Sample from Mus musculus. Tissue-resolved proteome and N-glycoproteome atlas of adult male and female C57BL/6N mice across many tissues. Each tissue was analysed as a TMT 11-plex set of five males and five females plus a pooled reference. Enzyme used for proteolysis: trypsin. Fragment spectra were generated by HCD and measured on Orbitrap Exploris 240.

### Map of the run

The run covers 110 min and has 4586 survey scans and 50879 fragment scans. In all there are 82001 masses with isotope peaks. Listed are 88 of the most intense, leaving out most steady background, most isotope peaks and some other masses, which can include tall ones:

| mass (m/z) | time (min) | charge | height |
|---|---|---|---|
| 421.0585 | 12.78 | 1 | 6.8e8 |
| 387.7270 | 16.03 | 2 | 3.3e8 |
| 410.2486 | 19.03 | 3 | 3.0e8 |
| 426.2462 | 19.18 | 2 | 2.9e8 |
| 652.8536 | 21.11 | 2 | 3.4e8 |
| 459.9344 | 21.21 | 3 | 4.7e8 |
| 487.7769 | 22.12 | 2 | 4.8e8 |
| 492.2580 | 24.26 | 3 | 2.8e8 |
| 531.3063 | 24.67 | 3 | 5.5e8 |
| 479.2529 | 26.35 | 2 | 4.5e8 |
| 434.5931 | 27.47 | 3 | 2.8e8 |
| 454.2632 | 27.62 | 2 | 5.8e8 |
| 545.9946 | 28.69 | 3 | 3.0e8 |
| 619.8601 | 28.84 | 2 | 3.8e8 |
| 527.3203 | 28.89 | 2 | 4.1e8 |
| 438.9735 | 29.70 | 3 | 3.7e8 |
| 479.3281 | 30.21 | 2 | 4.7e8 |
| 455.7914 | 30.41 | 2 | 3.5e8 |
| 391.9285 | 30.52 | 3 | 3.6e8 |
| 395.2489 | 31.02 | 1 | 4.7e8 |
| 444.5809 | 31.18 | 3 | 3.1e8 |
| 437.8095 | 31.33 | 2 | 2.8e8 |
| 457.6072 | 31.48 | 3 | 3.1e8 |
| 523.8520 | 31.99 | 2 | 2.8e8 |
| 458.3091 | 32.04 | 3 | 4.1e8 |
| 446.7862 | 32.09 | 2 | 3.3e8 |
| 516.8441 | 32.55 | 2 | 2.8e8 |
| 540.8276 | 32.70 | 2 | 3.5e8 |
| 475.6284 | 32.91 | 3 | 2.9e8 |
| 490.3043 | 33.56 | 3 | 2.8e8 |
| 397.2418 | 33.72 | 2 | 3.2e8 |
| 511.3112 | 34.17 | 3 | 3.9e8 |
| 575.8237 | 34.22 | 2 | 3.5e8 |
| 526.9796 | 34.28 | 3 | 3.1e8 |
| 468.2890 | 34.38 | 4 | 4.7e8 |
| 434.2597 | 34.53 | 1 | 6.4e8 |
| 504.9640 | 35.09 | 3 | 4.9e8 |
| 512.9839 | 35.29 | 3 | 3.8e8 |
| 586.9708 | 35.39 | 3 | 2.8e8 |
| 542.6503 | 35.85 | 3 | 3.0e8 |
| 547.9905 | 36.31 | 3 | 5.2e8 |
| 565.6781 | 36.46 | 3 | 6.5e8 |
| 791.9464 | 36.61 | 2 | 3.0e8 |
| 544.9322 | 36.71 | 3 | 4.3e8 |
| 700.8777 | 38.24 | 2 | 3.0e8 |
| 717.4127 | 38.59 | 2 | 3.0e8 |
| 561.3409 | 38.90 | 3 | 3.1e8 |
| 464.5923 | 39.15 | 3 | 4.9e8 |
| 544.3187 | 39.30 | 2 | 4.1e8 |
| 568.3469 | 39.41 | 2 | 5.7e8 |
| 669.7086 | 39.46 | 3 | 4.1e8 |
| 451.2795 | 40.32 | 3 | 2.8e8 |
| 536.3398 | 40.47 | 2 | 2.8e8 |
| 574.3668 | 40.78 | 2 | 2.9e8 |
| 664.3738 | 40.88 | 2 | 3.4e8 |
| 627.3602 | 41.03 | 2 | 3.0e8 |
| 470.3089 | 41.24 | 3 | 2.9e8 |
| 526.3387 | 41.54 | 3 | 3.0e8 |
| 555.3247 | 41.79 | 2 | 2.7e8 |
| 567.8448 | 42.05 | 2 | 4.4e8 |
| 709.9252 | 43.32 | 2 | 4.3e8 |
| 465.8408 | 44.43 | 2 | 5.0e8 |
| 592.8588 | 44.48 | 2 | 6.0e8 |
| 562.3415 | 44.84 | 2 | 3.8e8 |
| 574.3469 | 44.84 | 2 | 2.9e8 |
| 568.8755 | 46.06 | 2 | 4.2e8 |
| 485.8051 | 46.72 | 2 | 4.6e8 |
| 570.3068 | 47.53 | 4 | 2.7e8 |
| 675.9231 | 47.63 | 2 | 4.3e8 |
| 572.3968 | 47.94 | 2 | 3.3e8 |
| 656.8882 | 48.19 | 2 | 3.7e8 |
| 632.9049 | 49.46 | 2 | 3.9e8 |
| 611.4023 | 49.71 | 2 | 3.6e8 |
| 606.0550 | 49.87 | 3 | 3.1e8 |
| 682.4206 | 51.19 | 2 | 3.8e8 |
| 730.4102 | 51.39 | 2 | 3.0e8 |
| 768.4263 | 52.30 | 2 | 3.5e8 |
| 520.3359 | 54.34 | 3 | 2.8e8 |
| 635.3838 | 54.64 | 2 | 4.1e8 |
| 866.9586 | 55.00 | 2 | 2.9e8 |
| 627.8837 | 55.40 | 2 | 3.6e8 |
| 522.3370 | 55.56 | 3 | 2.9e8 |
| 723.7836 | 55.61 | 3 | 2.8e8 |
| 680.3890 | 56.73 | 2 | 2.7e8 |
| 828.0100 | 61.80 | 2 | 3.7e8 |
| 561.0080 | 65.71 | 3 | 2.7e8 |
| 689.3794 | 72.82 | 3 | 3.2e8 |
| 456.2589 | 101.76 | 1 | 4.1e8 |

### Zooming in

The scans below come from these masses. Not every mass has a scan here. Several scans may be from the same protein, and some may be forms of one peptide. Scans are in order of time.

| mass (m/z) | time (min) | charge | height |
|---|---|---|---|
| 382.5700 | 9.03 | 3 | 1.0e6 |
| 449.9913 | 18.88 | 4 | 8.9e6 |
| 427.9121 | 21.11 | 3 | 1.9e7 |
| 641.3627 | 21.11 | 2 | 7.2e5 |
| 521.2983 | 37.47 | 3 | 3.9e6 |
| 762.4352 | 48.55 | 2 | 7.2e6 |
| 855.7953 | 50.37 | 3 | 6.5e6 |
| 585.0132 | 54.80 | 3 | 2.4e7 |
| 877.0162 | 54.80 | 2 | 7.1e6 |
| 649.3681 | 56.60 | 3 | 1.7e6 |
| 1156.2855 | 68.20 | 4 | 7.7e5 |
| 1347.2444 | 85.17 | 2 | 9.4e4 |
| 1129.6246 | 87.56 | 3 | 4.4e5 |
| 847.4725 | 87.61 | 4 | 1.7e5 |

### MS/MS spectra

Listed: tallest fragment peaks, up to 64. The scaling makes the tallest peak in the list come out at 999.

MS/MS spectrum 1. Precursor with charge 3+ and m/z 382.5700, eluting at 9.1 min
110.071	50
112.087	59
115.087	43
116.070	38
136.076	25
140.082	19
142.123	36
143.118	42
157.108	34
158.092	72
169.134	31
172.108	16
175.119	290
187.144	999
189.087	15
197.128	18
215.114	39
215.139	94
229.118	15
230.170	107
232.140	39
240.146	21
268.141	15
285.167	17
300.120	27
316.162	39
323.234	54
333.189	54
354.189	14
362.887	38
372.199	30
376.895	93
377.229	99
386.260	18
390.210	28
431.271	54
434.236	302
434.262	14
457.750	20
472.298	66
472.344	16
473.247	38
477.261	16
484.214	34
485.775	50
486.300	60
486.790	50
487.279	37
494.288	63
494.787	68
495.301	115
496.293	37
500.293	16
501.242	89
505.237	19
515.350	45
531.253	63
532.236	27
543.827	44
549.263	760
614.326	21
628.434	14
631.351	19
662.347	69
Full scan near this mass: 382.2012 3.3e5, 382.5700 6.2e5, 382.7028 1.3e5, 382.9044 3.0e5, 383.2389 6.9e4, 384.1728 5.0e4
Hits:
1. RQSEIK(tmt)R	almost certain
From: Peroxisomal acyl-coenzyme A oxidase 1 (Acox1, Q9R0H0) (or a close relative)
Fragment ions: 175.119 is y1; 323.234 is y3^2; 431.271 is y5^2; 495.301 is y6^2; 285.167 is b2; 372.199 is b3; 501.242 is b4; 614.326 is b5; 486.300 is b6^2; 157.108 is y1-H2O; 158.092 is y1-NH3; 515.350 is y2-NH3; 628.434 is y3-NH3; 486.790 is y6-NH3^2; 268.141 is b2-NH3; 354.189 is b3-H2O; 484.214 is b4-NH3; 473.247 is a4; 376.895 is prec-NH3^3; 112.087 is imm(R-NH3); 230.170 is cleaved tag; 377.229 is prec-NH3^3 13C

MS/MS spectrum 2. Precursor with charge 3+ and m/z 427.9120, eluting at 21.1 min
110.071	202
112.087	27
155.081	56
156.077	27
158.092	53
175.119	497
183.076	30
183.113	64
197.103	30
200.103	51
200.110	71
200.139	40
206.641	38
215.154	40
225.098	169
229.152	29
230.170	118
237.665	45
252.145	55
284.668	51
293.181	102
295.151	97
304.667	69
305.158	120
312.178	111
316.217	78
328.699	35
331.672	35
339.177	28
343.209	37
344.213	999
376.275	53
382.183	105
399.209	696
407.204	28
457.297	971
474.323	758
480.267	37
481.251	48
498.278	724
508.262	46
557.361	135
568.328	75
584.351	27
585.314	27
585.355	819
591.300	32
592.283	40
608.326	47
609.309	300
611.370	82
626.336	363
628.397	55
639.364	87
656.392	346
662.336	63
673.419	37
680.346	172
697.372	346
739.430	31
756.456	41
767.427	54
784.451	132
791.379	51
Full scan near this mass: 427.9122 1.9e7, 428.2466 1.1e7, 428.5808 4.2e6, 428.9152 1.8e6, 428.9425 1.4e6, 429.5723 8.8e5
Hits:
1. (tmt)-NLQAQVSHR	almost certain
From: Peroxisomal acyl-coenzyme A oxidase 1 (Acox1, Q9R0H0)
Fragment ions: 175.119 is y1; 312.178 is y2; 399.209 is y3; 200.110 is y3^2; 498.278 is y4; 626.336 is y5; 697.372 is y6; 344.213 is b1; 457.297 is b2; 585.355 is b3; 656.392 is b4; 784.451 is b5; 158.092 is y1-NH3; 295.151 is y2-NH3; 382.183 is y3-NH3; 480.267 is y4-H2O; 481.251 is y4-NH3; 608.326 is y5-H2O; 609.309 is y5-NH3; 304.667 is y5-H2O^2; 305.158 is y5-NH3^2; 680.346 is y6-NH3; 568.328 is b3-NH3; 639.364 is b4-NH3; 767.427 is b5-NH3; 316.217 is a1; 557.361 is a3; 628.397 is a4; 756.456 is a5; 197.103 is internal-SH-CO; 200.103 is internal-QA; 225.098 is internal-SH; 110.071 is imm(H); 112.087 is imm(R-NH3); 230.170 is cleaved tag

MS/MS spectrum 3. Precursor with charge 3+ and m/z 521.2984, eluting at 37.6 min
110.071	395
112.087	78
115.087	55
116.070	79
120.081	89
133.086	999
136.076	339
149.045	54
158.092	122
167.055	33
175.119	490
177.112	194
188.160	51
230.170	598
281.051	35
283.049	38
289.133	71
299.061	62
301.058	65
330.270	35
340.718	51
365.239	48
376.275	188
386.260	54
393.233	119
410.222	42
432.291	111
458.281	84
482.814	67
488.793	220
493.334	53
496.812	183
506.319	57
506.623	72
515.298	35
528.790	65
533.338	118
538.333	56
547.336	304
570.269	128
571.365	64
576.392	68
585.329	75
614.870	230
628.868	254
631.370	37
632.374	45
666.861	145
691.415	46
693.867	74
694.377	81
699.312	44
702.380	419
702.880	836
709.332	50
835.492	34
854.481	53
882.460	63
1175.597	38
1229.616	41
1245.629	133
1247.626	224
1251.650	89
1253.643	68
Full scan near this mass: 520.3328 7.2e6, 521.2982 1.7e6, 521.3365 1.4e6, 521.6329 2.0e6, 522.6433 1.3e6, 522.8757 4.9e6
Hits:
1. (tmt)-YIK(tmt)ETYMR	almost certain
From: Peroxisomal acyl-coenzyme A oxidase 1 (Acox1, Q9R0H0)
Fragment ions: 175.119 is y1; 570.269 is y4; 699.312 is y5; 528.790 is y6^2; 585.329 is y7^2; 393.233 is b1; 506.319 is b2; 432.291 is b3^2; 496.812 is b4^2; 547.336 is b5^2; 628.868 is b6^2; 158.092 is y1-NH3; 289.133 is y2-NH3; 538.333 is b5-H2O^2; 365.239 is a1; 515.298 is prec-H2O^3; 112.087 is imm(R-NH3); 136.076 is imm(Y); 230.170 is cleaved tag

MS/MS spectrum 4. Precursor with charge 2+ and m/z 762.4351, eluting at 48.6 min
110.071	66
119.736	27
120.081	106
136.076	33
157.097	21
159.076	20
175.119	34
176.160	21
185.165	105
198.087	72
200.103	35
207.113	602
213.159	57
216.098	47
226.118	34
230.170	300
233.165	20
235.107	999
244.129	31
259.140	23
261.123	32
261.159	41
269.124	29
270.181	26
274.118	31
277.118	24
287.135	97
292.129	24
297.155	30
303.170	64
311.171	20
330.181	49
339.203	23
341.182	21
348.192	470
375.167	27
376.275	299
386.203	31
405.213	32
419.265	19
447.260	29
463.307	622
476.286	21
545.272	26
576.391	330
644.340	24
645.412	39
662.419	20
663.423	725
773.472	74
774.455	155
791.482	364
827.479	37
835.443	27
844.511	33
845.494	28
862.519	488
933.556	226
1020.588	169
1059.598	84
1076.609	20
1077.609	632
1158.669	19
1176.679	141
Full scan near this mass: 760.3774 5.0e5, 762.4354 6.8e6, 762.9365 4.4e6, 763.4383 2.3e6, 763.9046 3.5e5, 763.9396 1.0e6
Hits:
1. SFLVGSAAQSLSK(tmt)	almost certain
From: Peroxisomal acyl-coenzyme A oxidase 1 (Acox1, Q9R0H0)
Fragment ions: 376.275 is y1; 463.307 is y2; 576.391 is y3; 663.423 is y4; 791.482 is y5; 862.519 is y6; 933.556 is y7; 1020.588 is y8; 1077.609 is y9; 1176.679 is y10; 235.107 is b2; 348.192 is b3; 447.260 is b4; 645.412 is y4-H2O; 773.472 is y5-H2O; 774.455 is y5-NH3; 844.511 is y6-H2O; 845.494 is y6-NH3; 1059.598 is y9-H2O; 1158.669 is y10-H2O; 330.181 is b3-H2O; 644.340 is b7-H2O; 207.113 is a2; 419.265 is a4; 157.097 is internal-VG; 159.076 is internal-SA; 185.165 is internal-LV-CO; 198.087 is internal-QS-H2O; 200.103 is internal-AQ; 213.159 is internal-LV; 216.098 is internal-QS; 226.118 is internal-VGS-H2O; 233.165 is internal-FL-CO; 244.129 is internal-VGS; 261.159 is internal-FL; 269.124 is internal-AQS-H2O; 270.181 is internal-LVG; 287.135 is internal-AQS; 120.081 is imm(F); 230.170 is cleaved tag

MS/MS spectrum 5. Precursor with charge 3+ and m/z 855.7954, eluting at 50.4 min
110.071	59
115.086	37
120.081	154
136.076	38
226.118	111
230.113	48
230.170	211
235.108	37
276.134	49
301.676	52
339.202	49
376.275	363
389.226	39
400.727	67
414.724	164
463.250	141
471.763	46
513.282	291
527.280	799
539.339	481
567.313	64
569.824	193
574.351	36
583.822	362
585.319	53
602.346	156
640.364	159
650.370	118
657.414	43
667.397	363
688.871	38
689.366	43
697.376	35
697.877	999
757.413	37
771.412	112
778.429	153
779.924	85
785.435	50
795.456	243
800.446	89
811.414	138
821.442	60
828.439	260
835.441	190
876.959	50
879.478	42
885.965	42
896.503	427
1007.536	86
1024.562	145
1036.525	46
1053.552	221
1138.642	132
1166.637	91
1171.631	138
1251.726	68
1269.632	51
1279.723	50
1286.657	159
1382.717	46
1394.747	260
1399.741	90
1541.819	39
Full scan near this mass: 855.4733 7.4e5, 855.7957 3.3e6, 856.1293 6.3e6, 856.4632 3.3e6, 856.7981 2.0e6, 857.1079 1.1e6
Hits:
1. (tmt)-RSEPEPQILDFQTQQYK(tmt)	almost certain
From: Peroxisomal acyl-coenzyme A oxidase 1 (Acox1, Q9R0H0)
Fragment ions: 376.275 is y1; 539.339 is y2; 667.397 is y3; 795.456 is y4; 896.503 is y5; 1024.562 is y6; 1171.631 is y7; 1286.657 is y8; 1399.741 is y9; 602.346 is b3; 301.676 is b3^2; 828.439 is b5; 414.724 is b5^2; 463.250 is b6^2; 1053.552 is b7; 527.280 is b7^2; 1166.637 is b8; 583.822 is b8^2; 1279.723 is b9; 640.364 is b9^2; 1394.747 is b10; 697.877 is b10^2; 1541.819 is b11; 771.412 is b11^2; 835.441 is b12^2; 885.965 is b13^2; 650.370 is y3-NH3; 778.429 is y4-NH3; 879.478 is y5-NH3; 1007.536 is y6-NH3; 1269.632 is y8-NH3; 1382.717 is y9-NH3; 585.319 is b3-NH3; 811.414 is b5-NH3; 1036.525 is b7-NH3; 688.871 is b10-H2O^2; 689.366 is b10-NH3^2; 876.959 is b13-H2O^2; 574.351 is a3; 800.446 is a5; 1138.642 is a8; 1251.726 is a9; 226.118 is internal-PQ; 230.113 is internal-QT; 276.134 is internal-FQ; 339.202 is internal-PQI; 567.313 is internal-PQILD; 120.081 is imm(F); 136.076 is imm(Y); 230.170 is cleaved tag

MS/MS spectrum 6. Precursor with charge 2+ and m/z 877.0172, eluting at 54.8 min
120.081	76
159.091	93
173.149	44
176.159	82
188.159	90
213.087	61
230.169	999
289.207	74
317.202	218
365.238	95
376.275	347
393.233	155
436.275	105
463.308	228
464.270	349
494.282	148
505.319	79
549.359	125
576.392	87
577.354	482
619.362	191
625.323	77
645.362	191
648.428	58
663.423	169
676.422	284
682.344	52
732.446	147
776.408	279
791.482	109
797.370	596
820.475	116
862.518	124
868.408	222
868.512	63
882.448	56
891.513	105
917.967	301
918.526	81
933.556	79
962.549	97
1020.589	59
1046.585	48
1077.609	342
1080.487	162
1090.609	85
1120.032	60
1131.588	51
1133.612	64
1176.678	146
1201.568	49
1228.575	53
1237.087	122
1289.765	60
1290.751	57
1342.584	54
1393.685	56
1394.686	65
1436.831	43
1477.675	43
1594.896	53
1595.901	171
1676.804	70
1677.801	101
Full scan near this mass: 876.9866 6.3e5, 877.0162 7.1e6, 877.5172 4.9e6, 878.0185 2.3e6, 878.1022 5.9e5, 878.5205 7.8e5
Relative to scan 4, this peptide measures about 229.16 Da heavier. Recurring here: scan 4's y3, y4, y5, y6, y7, y8, y9 and y10. Shifted by that mass: scan 4's b2 to 464.270, b3 to 577.354, b4 to 676.422.
Hits:
1. (tmt)-SFLVGSAAQSLSK(tmt)	almost certain
From: Peroxisomal acyl-coenzyme A oxidase 1 (Acox1, Q9R0H0)
Fragment ions: 376.275 is y1; 463.308 is y2; 576.392 is y3; 663.423 is y4; 791.482 is y5; 862.518 is y6; 933.556 is y7; 1020.589 is y8; 1077.609 is y9; 1176.678 is y10; 1289.765 is y11; 1436.831 is y12; 317.202 is b1; 464.270 is b2; 577.354 is b3; 676.422 is b4; 820.475 is b6; 891.513 is b7; 962.549 is b8; 1090.609 is b9; 289.207 is a1; 436.275 is a2; 549.359 is a3; 648.428 is a4; 120.081 is imm(F); 230.169 is cleaved tag
Probable co-eluting peptide: (tmt)-YTMGDAPDFDRSQWLNEK(tmt) [z=3] - 494.282 is b2; 505.319 is y2; 619.362 is y3; 625.323 is b3; 682.344 is b4; 732.446 is y4; 797.370 is b5; 868.408 is b6; 918.526 is y5; 1046.585 is y6; 1080.487 is b8; 1133.612 is y7; 1342.584 is b10

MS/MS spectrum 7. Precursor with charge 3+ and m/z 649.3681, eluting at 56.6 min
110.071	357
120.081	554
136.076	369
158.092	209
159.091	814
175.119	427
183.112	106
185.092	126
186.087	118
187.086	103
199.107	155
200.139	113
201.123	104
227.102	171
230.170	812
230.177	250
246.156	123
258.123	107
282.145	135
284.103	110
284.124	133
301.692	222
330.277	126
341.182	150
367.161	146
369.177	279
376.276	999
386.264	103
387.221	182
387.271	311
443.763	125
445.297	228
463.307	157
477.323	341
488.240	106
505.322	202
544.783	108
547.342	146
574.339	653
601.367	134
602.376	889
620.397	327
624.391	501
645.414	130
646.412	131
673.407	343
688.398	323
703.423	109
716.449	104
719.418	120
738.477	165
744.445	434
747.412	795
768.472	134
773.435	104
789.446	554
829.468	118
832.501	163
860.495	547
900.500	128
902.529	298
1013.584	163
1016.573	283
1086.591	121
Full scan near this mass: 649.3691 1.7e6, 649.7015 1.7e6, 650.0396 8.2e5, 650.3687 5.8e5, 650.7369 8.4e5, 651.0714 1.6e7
Hits:
1. SK(tmt)EVAWNLTSVDLVR	almost certain
From: Peroxisomal acyl-coenzyme A oxidase 1 (Acox1, Q9R0H0)
Fragment ions: 175.119 is y1; 387.271 is y3; 601.367 is y5; 688.398 is y6; 789.446 is y7; 902.529 is y8; 1016.573 is y9; 445.297 is b2; 574.339 is b3; 673.407 is b4; 744.445 is b5; 158.092 is y1-NH3; 645.414 is a4; 716.449 is a5; 159.091 is imm(W); 230.170 is cleaved tag

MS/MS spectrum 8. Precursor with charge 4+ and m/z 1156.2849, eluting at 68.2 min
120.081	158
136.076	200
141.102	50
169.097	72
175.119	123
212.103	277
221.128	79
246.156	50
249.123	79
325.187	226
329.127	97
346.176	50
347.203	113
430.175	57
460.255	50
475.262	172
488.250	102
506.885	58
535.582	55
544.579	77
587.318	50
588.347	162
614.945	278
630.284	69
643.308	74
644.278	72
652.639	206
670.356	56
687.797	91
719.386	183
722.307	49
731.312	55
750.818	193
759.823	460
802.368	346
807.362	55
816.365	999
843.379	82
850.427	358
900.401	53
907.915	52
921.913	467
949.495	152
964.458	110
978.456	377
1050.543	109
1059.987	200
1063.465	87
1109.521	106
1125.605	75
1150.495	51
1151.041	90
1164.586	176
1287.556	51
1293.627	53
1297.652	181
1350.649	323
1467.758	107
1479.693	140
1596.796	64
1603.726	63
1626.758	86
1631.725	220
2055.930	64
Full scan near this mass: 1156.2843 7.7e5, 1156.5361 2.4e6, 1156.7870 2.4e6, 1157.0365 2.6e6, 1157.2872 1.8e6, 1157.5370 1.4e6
Hits:
1. (tmt)-MAC(cam)GGHGYSHSSGIPNIYVTFTPAC(cam)TFEGENTVMMLQTAR	almost certain
From: Peroxisomal acyl-coenzyme A oxidase 1 (Acox1, Q9R0H0)
Fragment ions: 175.119 is y1; 246.156 is y2; 347.203 is y3; 475.262 is y4; 588.347 is y5; 719.386 is y6; 850.427 is y7; 949.495 is y8; 1050.543 is y9; 1164.586 is y10; 1293.627 is y11; 1350.649 is y12; 1479.693 is y13; 1626.758 is y14; 2055.930 is y18; 843.379 is b6; 900.401 is b7; 1063.465 is b8; 1150.495 is b9; 1287.556 is b10; 644.278 is b10^2; 687.797 is b11^2; 731.312 is b12^2; 759.823 is b13^2; 506.885 is b13^3; 1631.725 is b14; 816.365 is b14^2; 544.579 is b14^3; 921.913 is b16^2; 614.945 is b16^3; 978.456 is b17^2; 652.639 is b17^3; 1059.987 is b18^2; 1109.521 is b19^2; 722.307 is b12-H2O^2; 750.818 is b13-H2O^2; 807.362 is b14-H2O^2; 1151.041 is b20-H2O^2; 1603.726 is a14; 141.102 is internal-PA-CO; 169.097 is internal-PA; 212.103 is internal-PN; 221.128 is internal-TF-CO; 249.123 is internal-TF; 325.187 is internal-IPN; 329.127 is internal-PAC(cam); 346.176 is internal-FTP; 430.175 is internal-TPAC(cam); 488.250 is internal-PNIY; 587.318 is internal-PNIYV; 120.081 is imm(F); 136.076 is imm(Y)

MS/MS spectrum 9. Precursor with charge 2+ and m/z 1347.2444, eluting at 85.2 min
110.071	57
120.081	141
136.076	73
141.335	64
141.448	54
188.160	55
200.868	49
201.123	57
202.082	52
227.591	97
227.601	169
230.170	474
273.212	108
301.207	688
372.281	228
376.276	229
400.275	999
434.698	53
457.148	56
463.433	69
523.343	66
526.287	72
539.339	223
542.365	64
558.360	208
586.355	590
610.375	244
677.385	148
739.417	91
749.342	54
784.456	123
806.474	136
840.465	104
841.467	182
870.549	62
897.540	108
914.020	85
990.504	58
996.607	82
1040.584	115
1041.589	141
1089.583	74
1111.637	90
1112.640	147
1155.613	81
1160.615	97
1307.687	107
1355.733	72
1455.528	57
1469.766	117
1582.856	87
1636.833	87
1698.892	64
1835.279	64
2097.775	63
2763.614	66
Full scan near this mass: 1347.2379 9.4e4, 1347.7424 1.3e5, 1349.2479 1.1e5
Hits:
1. (tmt)-AVWPTLVDINSLDSLTEAYK(tmt)	almost certain
From: Peroxisomal acyl-coenzyme A oxidase 1 (Acox1, Q9R0H0)
Fragment ions: 376.276 is y1; 539.339 is y2; 610.375 is y3; 739.417 is y4; 840.465 is y5; 1040.584 is y7; 1155.613 is y8; 1355.733 is y10; 1469.766 is y11; 1582.856 is y12; 301.207 is b1; 400.275 is b2; 586.355 is b3; 784.456 is b5; 897.540 is b6; 996.607 is b7; 1111.637 is b8; 273.212 is a1; 372.281 is a2; 558.360 is a3; 201.123 is internal-SL; 202.082 is internal-NS; 526.287 is internal-PTLVD; 136.076 is imm(Y); 230.170 is cleaved tag; 1041.589 is y7 13C

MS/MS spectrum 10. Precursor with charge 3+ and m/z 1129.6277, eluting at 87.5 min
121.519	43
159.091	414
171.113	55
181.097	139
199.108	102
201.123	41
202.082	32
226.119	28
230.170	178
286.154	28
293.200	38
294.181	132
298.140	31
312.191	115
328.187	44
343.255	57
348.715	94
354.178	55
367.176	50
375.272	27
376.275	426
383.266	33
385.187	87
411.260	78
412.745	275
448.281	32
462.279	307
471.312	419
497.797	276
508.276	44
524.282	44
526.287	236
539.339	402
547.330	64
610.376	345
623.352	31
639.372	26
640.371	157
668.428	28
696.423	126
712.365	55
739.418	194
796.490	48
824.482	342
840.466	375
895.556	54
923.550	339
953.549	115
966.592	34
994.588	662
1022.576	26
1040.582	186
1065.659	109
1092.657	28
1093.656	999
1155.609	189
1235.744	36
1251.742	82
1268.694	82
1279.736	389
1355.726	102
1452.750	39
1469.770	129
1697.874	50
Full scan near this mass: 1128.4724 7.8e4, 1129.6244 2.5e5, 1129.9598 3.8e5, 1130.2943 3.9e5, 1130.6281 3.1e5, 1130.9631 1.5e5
Relative to scan 9, the neutral mass is about 693.39 Da heavier. Shared peaks include scan 9's y2, y3, y4, y5, y7, y8, y10 and y11. Shifted by that mass: scan 9's b1 to 994.588 (b7 here), b2 to 1093.656 (b8 here), b3 to 1279.736 (b9 here).
Hits:
1. (tmt)-IQPQQVAVWPTLVDINSLDSLTEAYK(tmt)	almost certain
From: Peroxisomal acyl-coenzyme A oxidase 1 (Acox1, Q9R0H0)
Fragment ions: 376.275 is y1; 539.339 is y2; 610.376 is y3; 739.418 is y4; 840.466 is y5; 953.549 is y6; 1040.582 is y7; 1155.609 is y8; 1268.694 is y9; 1355.726 is y10; 1469.770 is y11; 1697.874 is y13; 343.255 is b1; 471.312 is b2; 696.423 is b4; 824.482 is b5; 923.550 is b6; 994.588 is b7; 1093.656 is b8; 1279.736 is b9; 1022.576 is y7-H2O; 1452.750 is y11-NH3; 668.428 is a4; 796.490 is a5; 895.556 is a6; 966.592 is a7; 1065.659 is a8; 1251.742 is a9; 171.113 is internal-VA; 181.097 is internal-PT-H2O; 199.108 is internal-PT; 201.123 is internal-SL; 202.082 is internal-NS; 226.119 is internal-QP; 286.154 is internal-VW; 294.181 is internal-PTL-H2O; 312.191 is internal-PTL; 328.187 is internal-LVD; 354.178 is internal-QPQ; 367.176 is internal-WPT-H2O; 385.187 is internal-WPT; 411.260 is internal-PTLV; 524.282 is internal-PQQVA; 526.287 is internal-PTLVD; 623.352 is internal-PQQVAV; 639.372 is internal-PTLVDI; 159.091 is imm(W); 230.170 is cleaved tag

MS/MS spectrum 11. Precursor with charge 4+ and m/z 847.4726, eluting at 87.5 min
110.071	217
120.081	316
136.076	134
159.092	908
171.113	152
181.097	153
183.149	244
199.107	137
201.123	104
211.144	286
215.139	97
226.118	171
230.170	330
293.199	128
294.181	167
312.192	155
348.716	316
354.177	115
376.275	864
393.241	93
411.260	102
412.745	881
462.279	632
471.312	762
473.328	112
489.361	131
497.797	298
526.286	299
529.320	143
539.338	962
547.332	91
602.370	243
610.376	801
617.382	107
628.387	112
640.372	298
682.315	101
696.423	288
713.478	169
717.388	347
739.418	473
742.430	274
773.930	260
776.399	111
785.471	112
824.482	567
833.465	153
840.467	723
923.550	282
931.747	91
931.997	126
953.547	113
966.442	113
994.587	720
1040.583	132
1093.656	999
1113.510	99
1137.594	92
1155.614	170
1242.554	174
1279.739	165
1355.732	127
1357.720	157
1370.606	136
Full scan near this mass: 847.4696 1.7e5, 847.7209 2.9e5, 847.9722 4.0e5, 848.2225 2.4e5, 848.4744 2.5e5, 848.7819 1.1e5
The same neutral mass as scan 10, at another charge and at about the same time. Recurring here: scan 10's y2, y3, y4, y5, y6, y7, y8 and y10.
Hits:
1. (tmt)-IQPQQVAVWPTLVDINSLDSLTEAYK(tmt)	almost certain
From: Peroxisomal acyl-coenzyme A oxidase 1 (Acox1, Q9R0H0)
Fragment ions: 376.275 is y1; 539.338 is y2; 610.376 is y3; 739.418 is y4; 840.467 is y5; 953.547 is y6; 1040.583 is y7; 1155.614 is y8; 1355.732 is y10; 471.312 is b2; 696.423 is b4; 824.482 is b5; 923.550 is b6; 994.587 is b7; 1093.656 is b8; 1279.739 is b9; 1137.594 is y8-H2O; 171.113 is internal-VA; 181.097 is internal-PT-H2O; 199.107 is internal-PT; 201.123 is internal-SL; 215.139 is internal-TL; 226.118 is internal-QP; 294.181 is internal-PTL-H2O; 312.192 is internal-PTL; 354.177 is internal-QPQ; 411.260 is internal-PTLV; 526.286 is internal-PTLVD; 136.076 is imm(Y); 159.092 is imm(W); 230.170 is cleaved tag

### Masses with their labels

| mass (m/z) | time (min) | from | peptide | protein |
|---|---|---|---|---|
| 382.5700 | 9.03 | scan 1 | RQSEIK(tmt)R | Acox1 (or a close relative) |
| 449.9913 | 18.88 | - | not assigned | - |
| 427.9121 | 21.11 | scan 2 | (tmt)-NLQAQVSHR | Acox1 |
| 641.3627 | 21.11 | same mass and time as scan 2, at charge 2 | (tmt)-NLQAQVSHR | Acox1 |
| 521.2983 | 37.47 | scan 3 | (tmt)-YIK(tmt)ETYMR | Acox1 |
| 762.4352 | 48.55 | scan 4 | SFLVGSAAQSLSK(tmt) | Acox1 |
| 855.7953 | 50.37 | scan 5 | (tmt)-RSEPEPQILDFQTQQYK(tmt) | Acox1 |
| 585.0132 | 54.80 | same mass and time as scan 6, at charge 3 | (tmt)-SFLVGSAAQSLSK(tmt) | Acox1 |
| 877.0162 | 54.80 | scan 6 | (tmt)-SFLVGSAAQSLSK(tmt) | Acox1 |
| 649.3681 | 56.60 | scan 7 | SK(tmt)EVAWNLTSVDLVR | Acox1 |
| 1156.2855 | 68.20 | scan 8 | (tmt)-MAC(cam)GGHGYSHSSGIPNIYVTFTPAC(cam)TFEGENTVMMLQTAR | Acox1 |
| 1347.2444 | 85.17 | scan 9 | (tmt)-AVWPTLVDINSLDSLTEAYK(tmt) | Acox1 |
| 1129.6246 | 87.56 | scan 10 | (tmt)-IQPQQVAVWPTLVDINSLDSLTEAYK(tmt) | Acox1 |
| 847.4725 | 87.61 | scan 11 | (tmt)-IQPQQVAVWPTLVDINSLDSLTEAYK(tmt) | Acox1 |

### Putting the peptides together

- Scans 1, 2, 3, 4, 5, 6, 7, 8, 9, 10 and 11: 9 peptides of Peroxisomal acyl-coenzyme A oxidase 1 (Acox1, Q9R0H0). These scans cover residues 283-295, 308-330, 347-354, 394-433, 463-488, 501-509 and 511-525 of its 661 residues. 1 of the peptides could also come from a close relative.